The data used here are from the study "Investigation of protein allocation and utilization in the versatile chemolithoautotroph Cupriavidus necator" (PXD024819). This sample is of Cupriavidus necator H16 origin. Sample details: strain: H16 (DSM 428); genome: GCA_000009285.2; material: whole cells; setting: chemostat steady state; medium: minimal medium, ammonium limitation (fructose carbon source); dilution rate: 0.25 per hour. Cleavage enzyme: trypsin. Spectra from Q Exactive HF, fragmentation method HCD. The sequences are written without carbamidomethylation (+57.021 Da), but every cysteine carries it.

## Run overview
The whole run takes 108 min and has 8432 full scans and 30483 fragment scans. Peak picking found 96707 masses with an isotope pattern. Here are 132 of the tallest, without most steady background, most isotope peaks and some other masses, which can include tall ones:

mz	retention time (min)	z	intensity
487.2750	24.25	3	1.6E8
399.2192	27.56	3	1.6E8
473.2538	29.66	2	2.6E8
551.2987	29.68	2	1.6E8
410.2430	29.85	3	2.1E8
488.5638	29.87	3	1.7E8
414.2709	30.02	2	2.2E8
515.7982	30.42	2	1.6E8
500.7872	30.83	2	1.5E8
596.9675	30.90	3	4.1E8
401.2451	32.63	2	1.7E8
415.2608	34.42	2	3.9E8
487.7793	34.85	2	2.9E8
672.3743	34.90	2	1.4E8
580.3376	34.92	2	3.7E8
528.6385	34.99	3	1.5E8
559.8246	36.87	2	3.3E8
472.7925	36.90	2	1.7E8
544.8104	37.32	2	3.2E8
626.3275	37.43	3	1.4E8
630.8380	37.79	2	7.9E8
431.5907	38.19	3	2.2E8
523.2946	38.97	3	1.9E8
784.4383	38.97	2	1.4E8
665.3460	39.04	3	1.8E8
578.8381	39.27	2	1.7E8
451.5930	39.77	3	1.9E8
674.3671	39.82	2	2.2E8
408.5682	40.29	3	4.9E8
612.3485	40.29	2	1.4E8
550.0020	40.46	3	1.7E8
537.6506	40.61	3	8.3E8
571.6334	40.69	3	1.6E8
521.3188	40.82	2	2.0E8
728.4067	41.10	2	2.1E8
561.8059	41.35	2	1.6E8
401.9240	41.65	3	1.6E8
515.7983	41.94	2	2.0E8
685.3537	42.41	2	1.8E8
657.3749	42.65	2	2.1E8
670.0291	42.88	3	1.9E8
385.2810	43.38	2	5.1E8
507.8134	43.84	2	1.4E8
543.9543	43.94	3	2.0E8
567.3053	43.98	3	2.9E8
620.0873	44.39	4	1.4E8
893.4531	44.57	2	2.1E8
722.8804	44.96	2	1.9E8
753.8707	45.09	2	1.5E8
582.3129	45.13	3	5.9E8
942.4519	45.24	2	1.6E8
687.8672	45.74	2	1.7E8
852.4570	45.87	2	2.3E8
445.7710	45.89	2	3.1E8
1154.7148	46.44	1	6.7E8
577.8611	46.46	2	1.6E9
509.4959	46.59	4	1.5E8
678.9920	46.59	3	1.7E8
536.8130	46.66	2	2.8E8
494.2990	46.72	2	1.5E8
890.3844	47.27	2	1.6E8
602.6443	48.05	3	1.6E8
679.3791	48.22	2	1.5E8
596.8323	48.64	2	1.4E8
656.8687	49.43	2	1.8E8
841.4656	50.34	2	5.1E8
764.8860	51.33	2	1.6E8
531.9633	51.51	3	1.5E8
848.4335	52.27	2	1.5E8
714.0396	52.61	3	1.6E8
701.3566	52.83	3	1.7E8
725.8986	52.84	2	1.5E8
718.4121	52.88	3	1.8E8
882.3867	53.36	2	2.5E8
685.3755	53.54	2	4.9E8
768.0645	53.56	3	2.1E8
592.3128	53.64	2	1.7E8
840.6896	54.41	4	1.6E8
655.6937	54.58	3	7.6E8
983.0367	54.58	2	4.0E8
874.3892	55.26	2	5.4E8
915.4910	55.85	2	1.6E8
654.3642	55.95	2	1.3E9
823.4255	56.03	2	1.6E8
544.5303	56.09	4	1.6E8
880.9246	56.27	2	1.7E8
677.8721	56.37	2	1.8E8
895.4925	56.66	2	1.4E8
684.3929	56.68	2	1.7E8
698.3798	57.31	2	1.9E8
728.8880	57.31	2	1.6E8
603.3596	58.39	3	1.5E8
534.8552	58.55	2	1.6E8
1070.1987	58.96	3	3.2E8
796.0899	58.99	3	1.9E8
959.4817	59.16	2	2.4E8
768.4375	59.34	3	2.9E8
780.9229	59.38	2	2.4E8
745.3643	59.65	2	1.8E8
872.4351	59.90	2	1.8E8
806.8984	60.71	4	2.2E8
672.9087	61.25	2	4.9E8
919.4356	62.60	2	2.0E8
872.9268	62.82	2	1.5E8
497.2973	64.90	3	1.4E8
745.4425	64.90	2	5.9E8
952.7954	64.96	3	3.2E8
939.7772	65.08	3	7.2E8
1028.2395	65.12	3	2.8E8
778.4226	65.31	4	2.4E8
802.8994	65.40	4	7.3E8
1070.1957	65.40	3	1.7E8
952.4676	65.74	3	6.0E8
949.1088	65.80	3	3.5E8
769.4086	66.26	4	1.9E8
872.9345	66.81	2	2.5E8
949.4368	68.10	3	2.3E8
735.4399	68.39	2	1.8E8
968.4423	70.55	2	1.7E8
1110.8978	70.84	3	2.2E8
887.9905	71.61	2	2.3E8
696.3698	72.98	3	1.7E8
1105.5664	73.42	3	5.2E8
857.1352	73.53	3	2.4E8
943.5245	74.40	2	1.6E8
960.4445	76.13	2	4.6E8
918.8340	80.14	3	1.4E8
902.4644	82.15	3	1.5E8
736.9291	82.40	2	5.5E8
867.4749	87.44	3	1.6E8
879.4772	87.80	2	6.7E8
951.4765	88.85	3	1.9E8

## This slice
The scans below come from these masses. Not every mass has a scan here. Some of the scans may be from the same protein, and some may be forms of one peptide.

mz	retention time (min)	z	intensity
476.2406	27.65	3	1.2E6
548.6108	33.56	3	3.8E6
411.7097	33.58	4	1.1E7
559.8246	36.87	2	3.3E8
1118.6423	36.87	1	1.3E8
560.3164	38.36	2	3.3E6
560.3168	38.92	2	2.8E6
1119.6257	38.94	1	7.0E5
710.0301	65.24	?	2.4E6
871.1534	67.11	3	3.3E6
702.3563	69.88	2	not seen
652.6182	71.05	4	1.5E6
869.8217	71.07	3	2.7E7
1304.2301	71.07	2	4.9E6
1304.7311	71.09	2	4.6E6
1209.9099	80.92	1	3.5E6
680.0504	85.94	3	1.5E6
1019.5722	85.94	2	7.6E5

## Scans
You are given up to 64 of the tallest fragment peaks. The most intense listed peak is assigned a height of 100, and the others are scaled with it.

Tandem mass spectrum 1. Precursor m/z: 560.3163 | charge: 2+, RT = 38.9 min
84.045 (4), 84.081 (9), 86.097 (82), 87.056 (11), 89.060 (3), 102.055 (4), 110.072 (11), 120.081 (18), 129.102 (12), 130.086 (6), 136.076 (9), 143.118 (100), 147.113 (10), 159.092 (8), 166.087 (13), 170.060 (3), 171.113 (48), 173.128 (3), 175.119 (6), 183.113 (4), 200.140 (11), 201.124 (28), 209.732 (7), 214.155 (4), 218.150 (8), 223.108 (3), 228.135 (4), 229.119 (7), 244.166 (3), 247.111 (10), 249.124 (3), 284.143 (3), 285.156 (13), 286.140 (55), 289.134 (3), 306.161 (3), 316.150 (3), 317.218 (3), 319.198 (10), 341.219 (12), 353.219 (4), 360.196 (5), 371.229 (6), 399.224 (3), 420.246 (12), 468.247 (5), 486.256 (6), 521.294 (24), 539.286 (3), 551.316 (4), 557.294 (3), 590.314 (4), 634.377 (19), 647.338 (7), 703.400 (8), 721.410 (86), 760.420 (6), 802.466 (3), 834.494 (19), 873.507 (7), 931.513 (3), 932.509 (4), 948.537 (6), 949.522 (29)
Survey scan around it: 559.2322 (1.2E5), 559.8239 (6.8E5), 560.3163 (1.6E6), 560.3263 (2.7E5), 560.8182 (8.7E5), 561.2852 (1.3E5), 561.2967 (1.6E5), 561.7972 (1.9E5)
Leading candidate: GLN[Deamidated]ISITTTAK (99%)
Source protein: Large ribosomal subunit protein uL5 (rplE, Q0K631)
Ion assignments:
84.081: immonium K-NH3
86.097: immonium L/I
129.102: y1-H2O
130.086: y1-NH3
143.118: a2
147.113: y1
171.113: b2
200.140: y2-H2O
201.124: y2-NH3
218.150: y2
229.119: LN[Deamidated] internal
286.140: b3
316.150: N[Deamidated]IS internal
319.198: y3
371.229: a4
399.224: b4
420.246: y4
468.247: b5-H2O
486.256: b5
521.294: y5
551.316: prec-H2O^2
634.377: y6
703.400: y7-H2O
721.410: y7
834.494: y8
931.513: y9-H2O
949.522: y9

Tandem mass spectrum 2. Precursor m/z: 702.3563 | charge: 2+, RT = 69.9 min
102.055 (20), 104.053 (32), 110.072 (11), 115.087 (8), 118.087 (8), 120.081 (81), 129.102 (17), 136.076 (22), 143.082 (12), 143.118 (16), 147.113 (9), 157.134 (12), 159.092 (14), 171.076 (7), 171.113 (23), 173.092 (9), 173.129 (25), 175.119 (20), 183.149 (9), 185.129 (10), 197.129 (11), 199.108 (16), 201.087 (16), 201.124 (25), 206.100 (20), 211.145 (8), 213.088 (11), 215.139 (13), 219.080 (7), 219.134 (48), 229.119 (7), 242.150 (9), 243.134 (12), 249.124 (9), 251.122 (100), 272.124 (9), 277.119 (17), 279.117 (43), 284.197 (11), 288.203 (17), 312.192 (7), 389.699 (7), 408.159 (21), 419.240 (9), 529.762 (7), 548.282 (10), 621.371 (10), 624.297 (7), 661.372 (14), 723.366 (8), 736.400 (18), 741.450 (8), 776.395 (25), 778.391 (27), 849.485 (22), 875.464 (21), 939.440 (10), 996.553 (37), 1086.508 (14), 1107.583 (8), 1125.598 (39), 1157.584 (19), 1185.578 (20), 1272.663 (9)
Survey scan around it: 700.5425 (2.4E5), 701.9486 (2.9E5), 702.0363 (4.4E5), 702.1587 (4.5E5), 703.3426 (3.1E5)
Leading candidate: MFEFLDRFVTV (99%)
Source protein: Large ribosomal subunit protein uL5 (rplE, Q0K631)
Ion assignments:
102.055: immonium E
104.053: immonium M
118.087: y1
120.081: immonium F
201.124: y2-H2O
219.134: y2
229.119: LD internal
249.124: FE-CO internal
251.122: a2
277.119: FE internal
279.117: b2
408.159: b3
621.371: y5
736.400: y6
849.485: y7
939.440: b7
996.553: y8
1086.508: b8
1107.583: y9-H2O
1125.598: y9
1157.584: a9
1185.578: b9
1272.663: y10

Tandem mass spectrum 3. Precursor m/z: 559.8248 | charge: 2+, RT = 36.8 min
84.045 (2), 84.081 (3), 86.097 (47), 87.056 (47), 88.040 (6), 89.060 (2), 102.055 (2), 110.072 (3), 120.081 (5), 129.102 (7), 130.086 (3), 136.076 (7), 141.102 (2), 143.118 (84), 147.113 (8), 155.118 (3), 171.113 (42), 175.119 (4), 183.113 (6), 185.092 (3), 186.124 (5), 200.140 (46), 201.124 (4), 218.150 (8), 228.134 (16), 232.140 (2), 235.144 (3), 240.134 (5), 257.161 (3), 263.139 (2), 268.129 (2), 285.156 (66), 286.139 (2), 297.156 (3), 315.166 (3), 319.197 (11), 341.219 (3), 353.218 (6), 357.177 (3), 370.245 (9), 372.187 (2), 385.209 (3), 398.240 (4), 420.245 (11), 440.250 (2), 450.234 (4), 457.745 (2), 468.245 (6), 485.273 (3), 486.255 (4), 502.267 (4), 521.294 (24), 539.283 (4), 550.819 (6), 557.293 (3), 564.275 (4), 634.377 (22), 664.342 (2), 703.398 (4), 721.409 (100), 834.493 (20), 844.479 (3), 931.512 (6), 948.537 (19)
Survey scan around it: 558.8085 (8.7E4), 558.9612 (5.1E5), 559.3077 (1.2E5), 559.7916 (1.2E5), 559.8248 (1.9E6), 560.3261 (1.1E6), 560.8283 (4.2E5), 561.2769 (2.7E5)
Relative to scan 1, this peptide measures about 0.98 Da lighter. Recurring here: that scan's y1, y2, y3, y4, y5, y6, y7 and y8. Shifted by that mass: scan 1's b3 to 285.156, b4 to 398.240, b5 to 485.273, y9 to 948.537.
Leading candidate: GLNISITTTAK (99%)
Source protein: Large ribosomal subunit protein uL5 (rplE, Q0K631)
Ion assignments:
84.081: immonium K-NH3
86.097: immonium L/I
87.056: immonium N
129.102: y1-H2O
130.086: y1-NH3
143.118: a2
147.113: y1
171.113: b2
200.140: y2-H2O
201.124: y2-NH3
218.150: y2
228.134: LN internal
257.161: a3
268.129: b3-NH3
285.156: b3
297.156: NIS-H2O internal
315.166: NIS internal
319.197: y3
341.219: LNI internal
370.245: a4
398.240: b4
420.245: y4
468.245: b5-NH3
485.273: b5
521.294: y5
550.819: prec-H2O^2
634.377: y6
703.398: y7-H2O
721.409: y7
834.493: y8
931.512: y9-NH3
948.537: y9

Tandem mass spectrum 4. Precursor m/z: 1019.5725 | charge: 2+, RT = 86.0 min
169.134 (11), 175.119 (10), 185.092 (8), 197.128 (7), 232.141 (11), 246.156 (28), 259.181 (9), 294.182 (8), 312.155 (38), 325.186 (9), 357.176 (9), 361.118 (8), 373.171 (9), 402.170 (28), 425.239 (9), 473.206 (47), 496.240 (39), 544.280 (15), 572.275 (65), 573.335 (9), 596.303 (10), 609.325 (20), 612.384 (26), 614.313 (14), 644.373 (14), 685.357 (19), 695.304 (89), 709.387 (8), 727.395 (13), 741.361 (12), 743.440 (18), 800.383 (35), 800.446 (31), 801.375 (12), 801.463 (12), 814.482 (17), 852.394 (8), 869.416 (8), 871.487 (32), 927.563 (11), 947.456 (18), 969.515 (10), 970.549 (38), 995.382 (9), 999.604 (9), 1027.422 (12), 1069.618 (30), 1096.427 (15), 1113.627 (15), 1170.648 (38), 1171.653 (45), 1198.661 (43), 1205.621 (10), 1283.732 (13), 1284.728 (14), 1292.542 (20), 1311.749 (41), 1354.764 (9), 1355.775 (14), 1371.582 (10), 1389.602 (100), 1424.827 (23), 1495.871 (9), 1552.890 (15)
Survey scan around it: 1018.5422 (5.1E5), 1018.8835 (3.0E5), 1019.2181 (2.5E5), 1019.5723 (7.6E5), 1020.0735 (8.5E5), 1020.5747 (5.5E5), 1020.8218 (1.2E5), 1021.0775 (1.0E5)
Leading candidate: TGVDLGALLEVVAGMPALVGR (99%)
Source protein: Hydroxymethylglutaryl-CoA lyase (hmgL1, Q0K941)
Ion assignments:
175.119: y1
232.141: y2
357.176: DLGA internal
373.171: b4
596.303: b7-H2O
612.384: y6
614.313: b7
709.387: b8-H2O
727.395: b8
800.446: y8
871.487: y9
969.515: b10
970.549: y10
1069.618: y11
1198.661: y12
1311.749: y13
1424.827: y14
1495.871: y15
1552.890: y16

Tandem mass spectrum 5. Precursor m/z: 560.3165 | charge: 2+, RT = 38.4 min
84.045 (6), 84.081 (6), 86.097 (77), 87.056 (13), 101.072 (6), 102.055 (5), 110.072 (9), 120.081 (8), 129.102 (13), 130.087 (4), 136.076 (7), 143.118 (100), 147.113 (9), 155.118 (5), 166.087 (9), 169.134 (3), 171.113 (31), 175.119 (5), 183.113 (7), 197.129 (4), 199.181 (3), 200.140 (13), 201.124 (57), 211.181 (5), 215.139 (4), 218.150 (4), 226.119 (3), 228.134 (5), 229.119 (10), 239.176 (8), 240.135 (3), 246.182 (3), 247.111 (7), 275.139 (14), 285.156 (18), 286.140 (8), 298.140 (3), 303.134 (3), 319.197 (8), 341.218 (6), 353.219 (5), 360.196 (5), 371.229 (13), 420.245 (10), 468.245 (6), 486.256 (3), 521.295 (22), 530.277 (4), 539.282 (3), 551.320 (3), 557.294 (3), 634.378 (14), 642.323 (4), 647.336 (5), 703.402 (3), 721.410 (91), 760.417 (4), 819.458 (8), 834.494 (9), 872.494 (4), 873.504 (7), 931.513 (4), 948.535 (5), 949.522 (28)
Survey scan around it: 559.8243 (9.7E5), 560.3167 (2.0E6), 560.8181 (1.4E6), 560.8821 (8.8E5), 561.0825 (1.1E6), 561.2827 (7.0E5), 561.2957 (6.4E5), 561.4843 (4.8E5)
Same precursor as scan 1 and at about the same time. The peaks in common include that scan's y2, y3, y4, y5, y6, y7, y8 and y9.
Leading candidate: GLN[Deamidated]ISITTTAK (99%)
Source protein: Large ribosomal subunit protein uL5 (rplE, Q0K631)
Ion assignments:
84.081: immonium K-NH3
86.097: immonium L/I
129.102: y1-H2O
130.087: y1-NH3
143.118: a2
147.113: y1
171.113: b2
197.129: IT-H2O internal
200.140: y2-H2O
201.124: y2-NH3
215.139: IT internal
218.150: y2
229.119: LN[Deamidated] internal
286.140: b3
319.197: y3
420.245: y4
468.245: b5-H2O
486.256: b5
521.295: y5
634.378: y6
703.402: y7-H2O
721.410: y7
834.494: y8
931.513: y9-H2O
949.522: y9

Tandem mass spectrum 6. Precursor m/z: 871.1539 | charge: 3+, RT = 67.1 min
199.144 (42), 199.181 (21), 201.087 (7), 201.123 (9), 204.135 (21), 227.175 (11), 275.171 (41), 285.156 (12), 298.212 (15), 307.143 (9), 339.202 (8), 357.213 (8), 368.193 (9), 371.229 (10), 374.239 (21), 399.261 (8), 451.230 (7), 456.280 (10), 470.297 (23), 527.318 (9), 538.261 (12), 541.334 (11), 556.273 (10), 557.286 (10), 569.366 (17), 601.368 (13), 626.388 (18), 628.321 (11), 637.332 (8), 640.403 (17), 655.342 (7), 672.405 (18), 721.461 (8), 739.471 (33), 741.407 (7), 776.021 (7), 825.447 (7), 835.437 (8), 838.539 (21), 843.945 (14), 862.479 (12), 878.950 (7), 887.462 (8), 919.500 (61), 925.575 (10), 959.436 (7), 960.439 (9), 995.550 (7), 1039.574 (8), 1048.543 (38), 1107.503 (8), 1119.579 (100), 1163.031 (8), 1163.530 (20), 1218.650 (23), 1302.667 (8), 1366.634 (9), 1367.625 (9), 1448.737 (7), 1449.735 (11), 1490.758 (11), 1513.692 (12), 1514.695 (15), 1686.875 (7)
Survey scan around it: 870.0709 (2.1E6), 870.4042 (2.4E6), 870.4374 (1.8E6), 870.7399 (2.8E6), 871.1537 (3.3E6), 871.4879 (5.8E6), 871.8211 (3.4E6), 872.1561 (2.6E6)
Leading candidate: VVVTGLGLVSPVGNTVAEGW[Trp->Kynurenin]ANLVAGK (90%)
Source protein: 3-oxoacyl-[acyl-carrier-protein] synthase 2 (fabF, Q0K8M3)
Ion assignments:
199.144: b2
201.087: AE internal
201.123: VT internal
204.135: y2
275.171: y3
298.212: b3
357.213: y4-NH3
368.193: PVGN internal
371.229: VTGL internal
374.239: y4
399.261: b4
456.280: b5
470.297: y5-NH3
569.366: b6
601.368: y6
626.388: b7
672.405: y7
721.461: b8-H2O
739.471: b8
835.437: y17-NH3^2
838.539: b9
843.945: y17^2
862.479: y8
878.950: y18-NH3^2
887.462: y18^2
919.500: y9
925.575: b10
1048.543: y10
1119.579: y11
1218.650: y12
1302.667: y13-NH3
1490.758: y15
1686.875: y17

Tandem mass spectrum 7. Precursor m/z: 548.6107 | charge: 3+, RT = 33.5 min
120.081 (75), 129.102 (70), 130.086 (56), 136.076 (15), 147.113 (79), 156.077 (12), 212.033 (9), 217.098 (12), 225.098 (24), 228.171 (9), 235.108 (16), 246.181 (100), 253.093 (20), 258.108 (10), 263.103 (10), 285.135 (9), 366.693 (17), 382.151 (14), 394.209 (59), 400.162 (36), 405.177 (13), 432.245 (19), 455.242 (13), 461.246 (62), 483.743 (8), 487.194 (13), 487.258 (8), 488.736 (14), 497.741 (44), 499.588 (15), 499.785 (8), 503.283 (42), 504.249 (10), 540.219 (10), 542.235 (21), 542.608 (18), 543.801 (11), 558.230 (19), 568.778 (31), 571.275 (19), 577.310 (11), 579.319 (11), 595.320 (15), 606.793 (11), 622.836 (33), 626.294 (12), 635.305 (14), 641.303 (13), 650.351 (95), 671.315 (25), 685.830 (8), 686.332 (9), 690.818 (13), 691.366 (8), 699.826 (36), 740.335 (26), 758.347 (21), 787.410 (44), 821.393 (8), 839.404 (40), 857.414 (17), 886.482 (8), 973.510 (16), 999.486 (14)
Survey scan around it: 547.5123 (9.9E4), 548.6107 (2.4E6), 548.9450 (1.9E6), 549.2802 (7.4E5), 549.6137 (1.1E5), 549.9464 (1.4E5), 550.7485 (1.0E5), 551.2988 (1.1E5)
Leading candidate: FDHSALSVHFAGEVK (99%)
Source protein: 3-oxoacyl-[acyl-carrier-protein] synthase 2 (fabF, Q0K8M3)
Ion assignments:
120.081: immonium F
129.102: y1-H2O
130.086: y1-NH3
147.113: y1
225.098: HS internal
228.171: y2-H2O
235.108: a2
246.181: y2
253.093: DH internal
258.108: AGE internal
263.103: b2
285.135: HF internal
382.151: b3-H2O
394.209: y7^2
400.162: b3
405.177: FAGE internal
432.245: y4
455.242: VHFA internal
461.246: y13^3
487.194: b4
487.258: y9^2
488.736: b9-H2O^2
497.741: b9^2
499.588: y14^3
503.283: y5
540.219: b5-H2O
542.608: prec-H2O^3
543.801: y10^2
558.230: b5
571.275: b10^2
579.319: y11^2
606.793: b11^2
622.836: y12^2
626.294: b12-H2O^2
635.305: b12^2
650.351: y6
671.315: b6
690.818: b13-H2O^2
691.366: y13^2
699.826: b13^2
740.335: b7-H2O
758.347: b7
787.410: y7
839.404: b8-H2O
857.414: b8
886.482: y8
973.510: y9

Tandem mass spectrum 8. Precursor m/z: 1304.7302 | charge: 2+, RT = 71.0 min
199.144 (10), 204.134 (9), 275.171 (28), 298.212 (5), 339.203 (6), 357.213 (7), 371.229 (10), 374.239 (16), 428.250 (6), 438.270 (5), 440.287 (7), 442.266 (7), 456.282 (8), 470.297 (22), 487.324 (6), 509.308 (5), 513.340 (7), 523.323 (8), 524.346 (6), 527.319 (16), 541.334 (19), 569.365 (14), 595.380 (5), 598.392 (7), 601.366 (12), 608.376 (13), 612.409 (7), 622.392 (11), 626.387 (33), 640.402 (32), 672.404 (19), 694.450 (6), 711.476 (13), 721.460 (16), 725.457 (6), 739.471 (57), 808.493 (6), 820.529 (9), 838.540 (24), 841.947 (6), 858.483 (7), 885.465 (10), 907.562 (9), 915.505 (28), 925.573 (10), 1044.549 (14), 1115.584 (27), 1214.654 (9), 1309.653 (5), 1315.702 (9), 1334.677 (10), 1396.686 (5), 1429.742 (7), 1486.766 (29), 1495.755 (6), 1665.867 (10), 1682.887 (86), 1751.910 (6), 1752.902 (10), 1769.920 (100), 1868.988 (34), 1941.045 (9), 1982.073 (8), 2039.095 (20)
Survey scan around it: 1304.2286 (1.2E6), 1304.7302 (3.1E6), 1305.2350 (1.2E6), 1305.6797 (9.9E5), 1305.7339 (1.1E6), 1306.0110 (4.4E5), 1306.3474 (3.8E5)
Leading candidate: VVVTGLGLVSPVGNTVAEGWANLVAGK with an M+1 precursor (99%)
Source protein: 3-oxoacyl-[acyl-carrier-protein] synthase 2 (fabF, Q0K8M3)
Ion assignments:
199.144: b2
204.134: y2
275.171: y3
298.212: b3
357.213: y4-NH3
371.229: VTGL internal
374.239: y4
438.270: b5-H2O
456.282: b5
470.297: y5-NH3
487.324: y5
569.365: b6
598.392: a7
601.366: y6
608.376: b7-H2O
626.387: b7
672.404: y7
711.476: a8
721.460: b8-H2O
739.471: b8
820.529: b9-H2O
838.540: b9
841.947: y17^2
858.483: y8
885.465: y18^2
907.562: b10-H2O
915.505: y9
925.573: b10
1044.549: y10
1115.584: y11
1214.654: y12
1315.702: y13
1429.742: y14
1486.766: y15
1665.867: y17-NH3
1682.887: y17
1751.910: y18-H2O
1752.902: y18-NH3
1769.920: y18
1868.988: y19
1982.073: y20
2039.095: y21

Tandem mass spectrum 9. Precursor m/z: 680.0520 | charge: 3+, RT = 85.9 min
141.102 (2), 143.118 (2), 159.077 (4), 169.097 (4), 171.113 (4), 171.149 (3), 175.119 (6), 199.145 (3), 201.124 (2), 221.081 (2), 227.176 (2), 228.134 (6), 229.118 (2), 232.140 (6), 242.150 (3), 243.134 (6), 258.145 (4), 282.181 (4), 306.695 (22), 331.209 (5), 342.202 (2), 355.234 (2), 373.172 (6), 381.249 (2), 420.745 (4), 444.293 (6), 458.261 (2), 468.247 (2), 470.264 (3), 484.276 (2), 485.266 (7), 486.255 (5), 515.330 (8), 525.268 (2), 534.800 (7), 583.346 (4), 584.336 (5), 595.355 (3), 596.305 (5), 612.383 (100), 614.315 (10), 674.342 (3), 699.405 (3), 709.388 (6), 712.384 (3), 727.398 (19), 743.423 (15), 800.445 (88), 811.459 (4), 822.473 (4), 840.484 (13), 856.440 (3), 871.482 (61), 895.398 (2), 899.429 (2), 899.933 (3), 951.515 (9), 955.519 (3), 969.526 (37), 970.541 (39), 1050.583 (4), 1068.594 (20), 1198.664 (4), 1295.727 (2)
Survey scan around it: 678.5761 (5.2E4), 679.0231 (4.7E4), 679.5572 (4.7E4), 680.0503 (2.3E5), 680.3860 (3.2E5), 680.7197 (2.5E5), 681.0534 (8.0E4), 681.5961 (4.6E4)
Same neutral mass as scan 4, at another charge and at about the same time. Shared peaks include that scan's b8, b10, y1, y2, y6, y8, y9 and y12.
Leading candidate: TGVDLGALLEVVAGMPALVGR (99%)
Source protein: Hydroxymethylglutaryl-CoA lyase (hmgL1, Q0K941)
Ion assignments:
141.102: PA-CO internal
143.118: LG-CO internal
159.077: b2
169.097: PA internal
171.113: LG internal
171.149: VV-CO internal
175.119: y1
199.145: VV internal
201.124: DL-CO internal
227.176: LL internal
228.134: VAG internal
229.118: DL internal
232.140: y2
242.150: LGA internal
243.134: LE internal
258.145: b3
282.181: PAL internal
306.695: y6^2
331.209: y3
342.202: LEV internal
355.234: LGAL internal
373.172: b4
381.249: PALV internal
444.293: y4
458.261: a5
468.247: b5-H2O
486.255: b5
515.330: y5
525.268: b6-H2O
595.355: y6-NH3
596.305: b7-H2O
612.383: y6
614.315: b7
699.405: a8
709.388: b8-H2O
727.398: b8
743.423: y7
800.445: y8
822.473: b9-H2O
840.484: b9
871.482: y9
951.515: b10-H2O
969.526: b10
1050.583: b11-H2O
1068.594: b11
1198.664: y12
1295.727: b14

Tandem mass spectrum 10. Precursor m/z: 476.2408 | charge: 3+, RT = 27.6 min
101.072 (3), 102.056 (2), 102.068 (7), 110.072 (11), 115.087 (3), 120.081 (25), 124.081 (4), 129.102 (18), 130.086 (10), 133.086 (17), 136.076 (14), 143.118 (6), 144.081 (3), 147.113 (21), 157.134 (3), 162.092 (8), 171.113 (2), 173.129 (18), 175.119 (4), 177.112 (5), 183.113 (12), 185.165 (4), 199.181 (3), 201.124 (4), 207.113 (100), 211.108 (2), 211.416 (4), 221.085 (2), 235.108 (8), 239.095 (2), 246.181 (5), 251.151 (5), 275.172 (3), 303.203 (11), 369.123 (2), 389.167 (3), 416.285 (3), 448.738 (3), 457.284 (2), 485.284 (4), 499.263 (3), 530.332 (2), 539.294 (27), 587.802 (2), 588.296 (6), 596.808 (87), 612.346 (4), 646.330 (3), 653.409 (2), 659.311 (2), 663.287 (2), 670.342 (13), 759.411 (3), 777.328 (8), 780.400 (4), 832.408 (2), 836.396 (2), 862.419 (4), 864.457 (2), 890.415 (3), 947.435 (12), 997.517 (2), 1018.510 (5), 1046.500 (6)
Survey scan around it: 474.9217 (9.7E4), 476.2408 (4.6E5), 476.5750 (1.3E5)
Leading candidate: SFDGRGNYNIGVK (99%)
Source protein: Large ribosomal subunit protein uL5 (rplE, Q0K631)
Ion assignments:
120.081: immonium F
129.102: y1-H2O
130.086: y1-NH3
136.076: immonium Y
143.118: IG-CO internal
147.113: y1
171.113: IG internal
207.113: a2
235.108: b2
246.181: y2
303.203: y3
416.285: y4
530.332: y5
539.294: y10^2
587.802: y11-H2O^2
588.296: y11-NH3^2
596.808: y11^2
670.342: y12^2
864.457: y8

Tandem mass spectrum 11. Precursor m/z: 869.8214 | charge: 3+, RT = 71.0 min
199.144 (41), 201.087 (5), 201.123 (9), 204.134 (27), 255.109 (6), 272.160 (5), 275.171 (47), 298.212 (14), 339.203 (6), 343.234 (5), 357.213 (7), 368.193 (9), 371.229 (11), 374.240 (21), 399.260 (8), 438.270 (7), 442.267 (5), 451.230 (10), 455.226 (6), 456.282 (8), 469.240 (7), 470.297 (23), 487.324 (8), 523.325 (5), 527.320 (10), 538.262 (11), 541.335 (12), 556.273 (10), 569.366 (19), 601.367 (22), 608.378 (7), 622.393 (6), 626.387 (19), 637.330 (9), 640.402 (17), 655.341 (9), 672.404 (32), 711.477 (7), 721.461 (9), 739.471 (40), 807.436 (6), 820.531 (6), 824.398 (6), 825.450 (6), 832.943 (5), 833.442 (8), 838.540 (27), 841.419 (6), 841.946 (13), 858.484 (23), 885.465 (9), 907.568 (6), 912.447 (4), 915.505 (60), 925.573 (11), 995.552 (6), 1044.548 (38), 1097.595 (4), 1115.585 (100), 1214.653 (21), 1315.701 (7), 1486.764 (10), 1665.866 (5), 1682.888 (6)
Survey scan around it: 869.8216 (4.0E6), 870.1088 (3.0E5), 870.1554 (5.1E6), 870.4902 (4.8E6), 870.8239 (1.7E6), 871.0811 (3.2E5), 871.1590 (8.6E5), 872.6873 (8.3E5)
Against scan 6, the neutral mass is about 4.00 Da lighter. Recurring here: scan 6's b8, b9, b10, y2, y3, y4, y6 and y7. Shifted by that mass: scan 6's y8 to 858.484, y9 to 915.505, y10 to 1044.548, y11 to 1115.585, y12 to 1214.653.
Leading candidate: VVVTGLGLVSPVGNTVAEGWANLVAGK (99%)
Source protein: 3-oxoacyl-[acyl-carrier-protein] synthase 2 (fabF, Q0K8M3)
Ion assignments:
199.144: b2
201.087: AE internal
201.123: VT internal
204.134: y2
272.160: TGL internal
275.171: y3
298.212: b3
357.213: y4-NH3
368.193: PVGN internal
371.229: VTGL internal
374.240: y4
399.260: b4
438.270: b5-H2O
456.282: b5
469.240: PVGNT internal
470.297: y5-NH3
487.324: y5
569.366: b6
601.367: y6
608.378: b7-H2O
626.387: b7
672.404: y7
711.477: a8
721.461: b8-H2O
739.471: b8
820.531: b9-H2O
832.943: y17-H2O^2
833.442: y17-H2O^2 isotope
838.540: b9
841.946: y17^2
858.484: y8
885.465: y18^2
907.568: b10-H2O
915.505: y9
925.573: b10
1044.548: y10
1115.585: y11
1214.653: y12
1315.701: y13
1486.764: y15
1665.866: y17-NH3
1682.888: y17

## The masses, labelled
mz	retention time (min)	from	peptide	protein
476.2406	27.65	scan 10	SFDGRGNYNIGVK	rplE
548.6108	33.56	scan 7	FDHSALSVHFAGEVK	fabF
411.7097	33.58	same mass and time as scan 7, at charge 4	FDHSALSVHFAGEVK	fabF
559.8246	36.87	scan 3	GLNISITTTAK	rplE
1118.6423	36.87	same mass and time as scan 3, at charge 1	GLNISITTTAK	rplE
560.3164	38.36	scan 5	GLN[Deamidated]ISITTTAK	rplE
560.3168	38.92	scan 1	GLN[Deamidated]ISITTTAK	rplE
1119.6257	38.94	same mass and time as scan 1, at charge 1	GLN[Deamidated]ISITTTAK	rplE
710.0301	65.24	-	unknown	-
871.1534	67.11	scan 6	VVVTGLGLVSPVGNTVAEGW[Trp->Kynurenin]ANLVAGK	fabF
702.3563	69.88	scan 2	MFEFLDRFVTV	rplE
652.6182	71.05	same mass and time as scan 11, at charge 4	VVVTGLGLVSPVGNTVAEGWANLVAGK	fabF
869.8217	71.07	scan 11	VVVTGLGLVSPVGNTVAEGWANLVAGK	fabF
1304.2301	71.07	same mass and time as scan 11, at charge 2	VVVTGLGLVSPVGNTVAEGWANLVAGK	fabF
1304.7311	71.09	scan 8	VVVTGLGLVSPVGNTVAEGWANLVAGK with an M+1 precursor	fabF
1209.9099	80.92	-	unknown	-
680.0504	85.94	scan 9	TGVDLGALLEVVAGMPALVGR	hmgL1
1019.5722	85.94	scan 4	TGVDLGALLEVVAGMPALVGR	hmgL1

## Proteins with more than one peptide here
- Scans 1, 2, 3, 5 and 10: 3 peptides of Large ribosomal subunit protein uL5 (rplE, Q0K631). These scans cover residues 97-107, 122-134 and 152-162 of its 180 residues.
- Scans 6, 7, 8 and 11: 2 peptides of 3-oxoacyl-[acyl-carrier-protein] synthase 2 (fabF, Q0K8M3). These scans cover residues 6-32 and 41-55 of its 410 residues.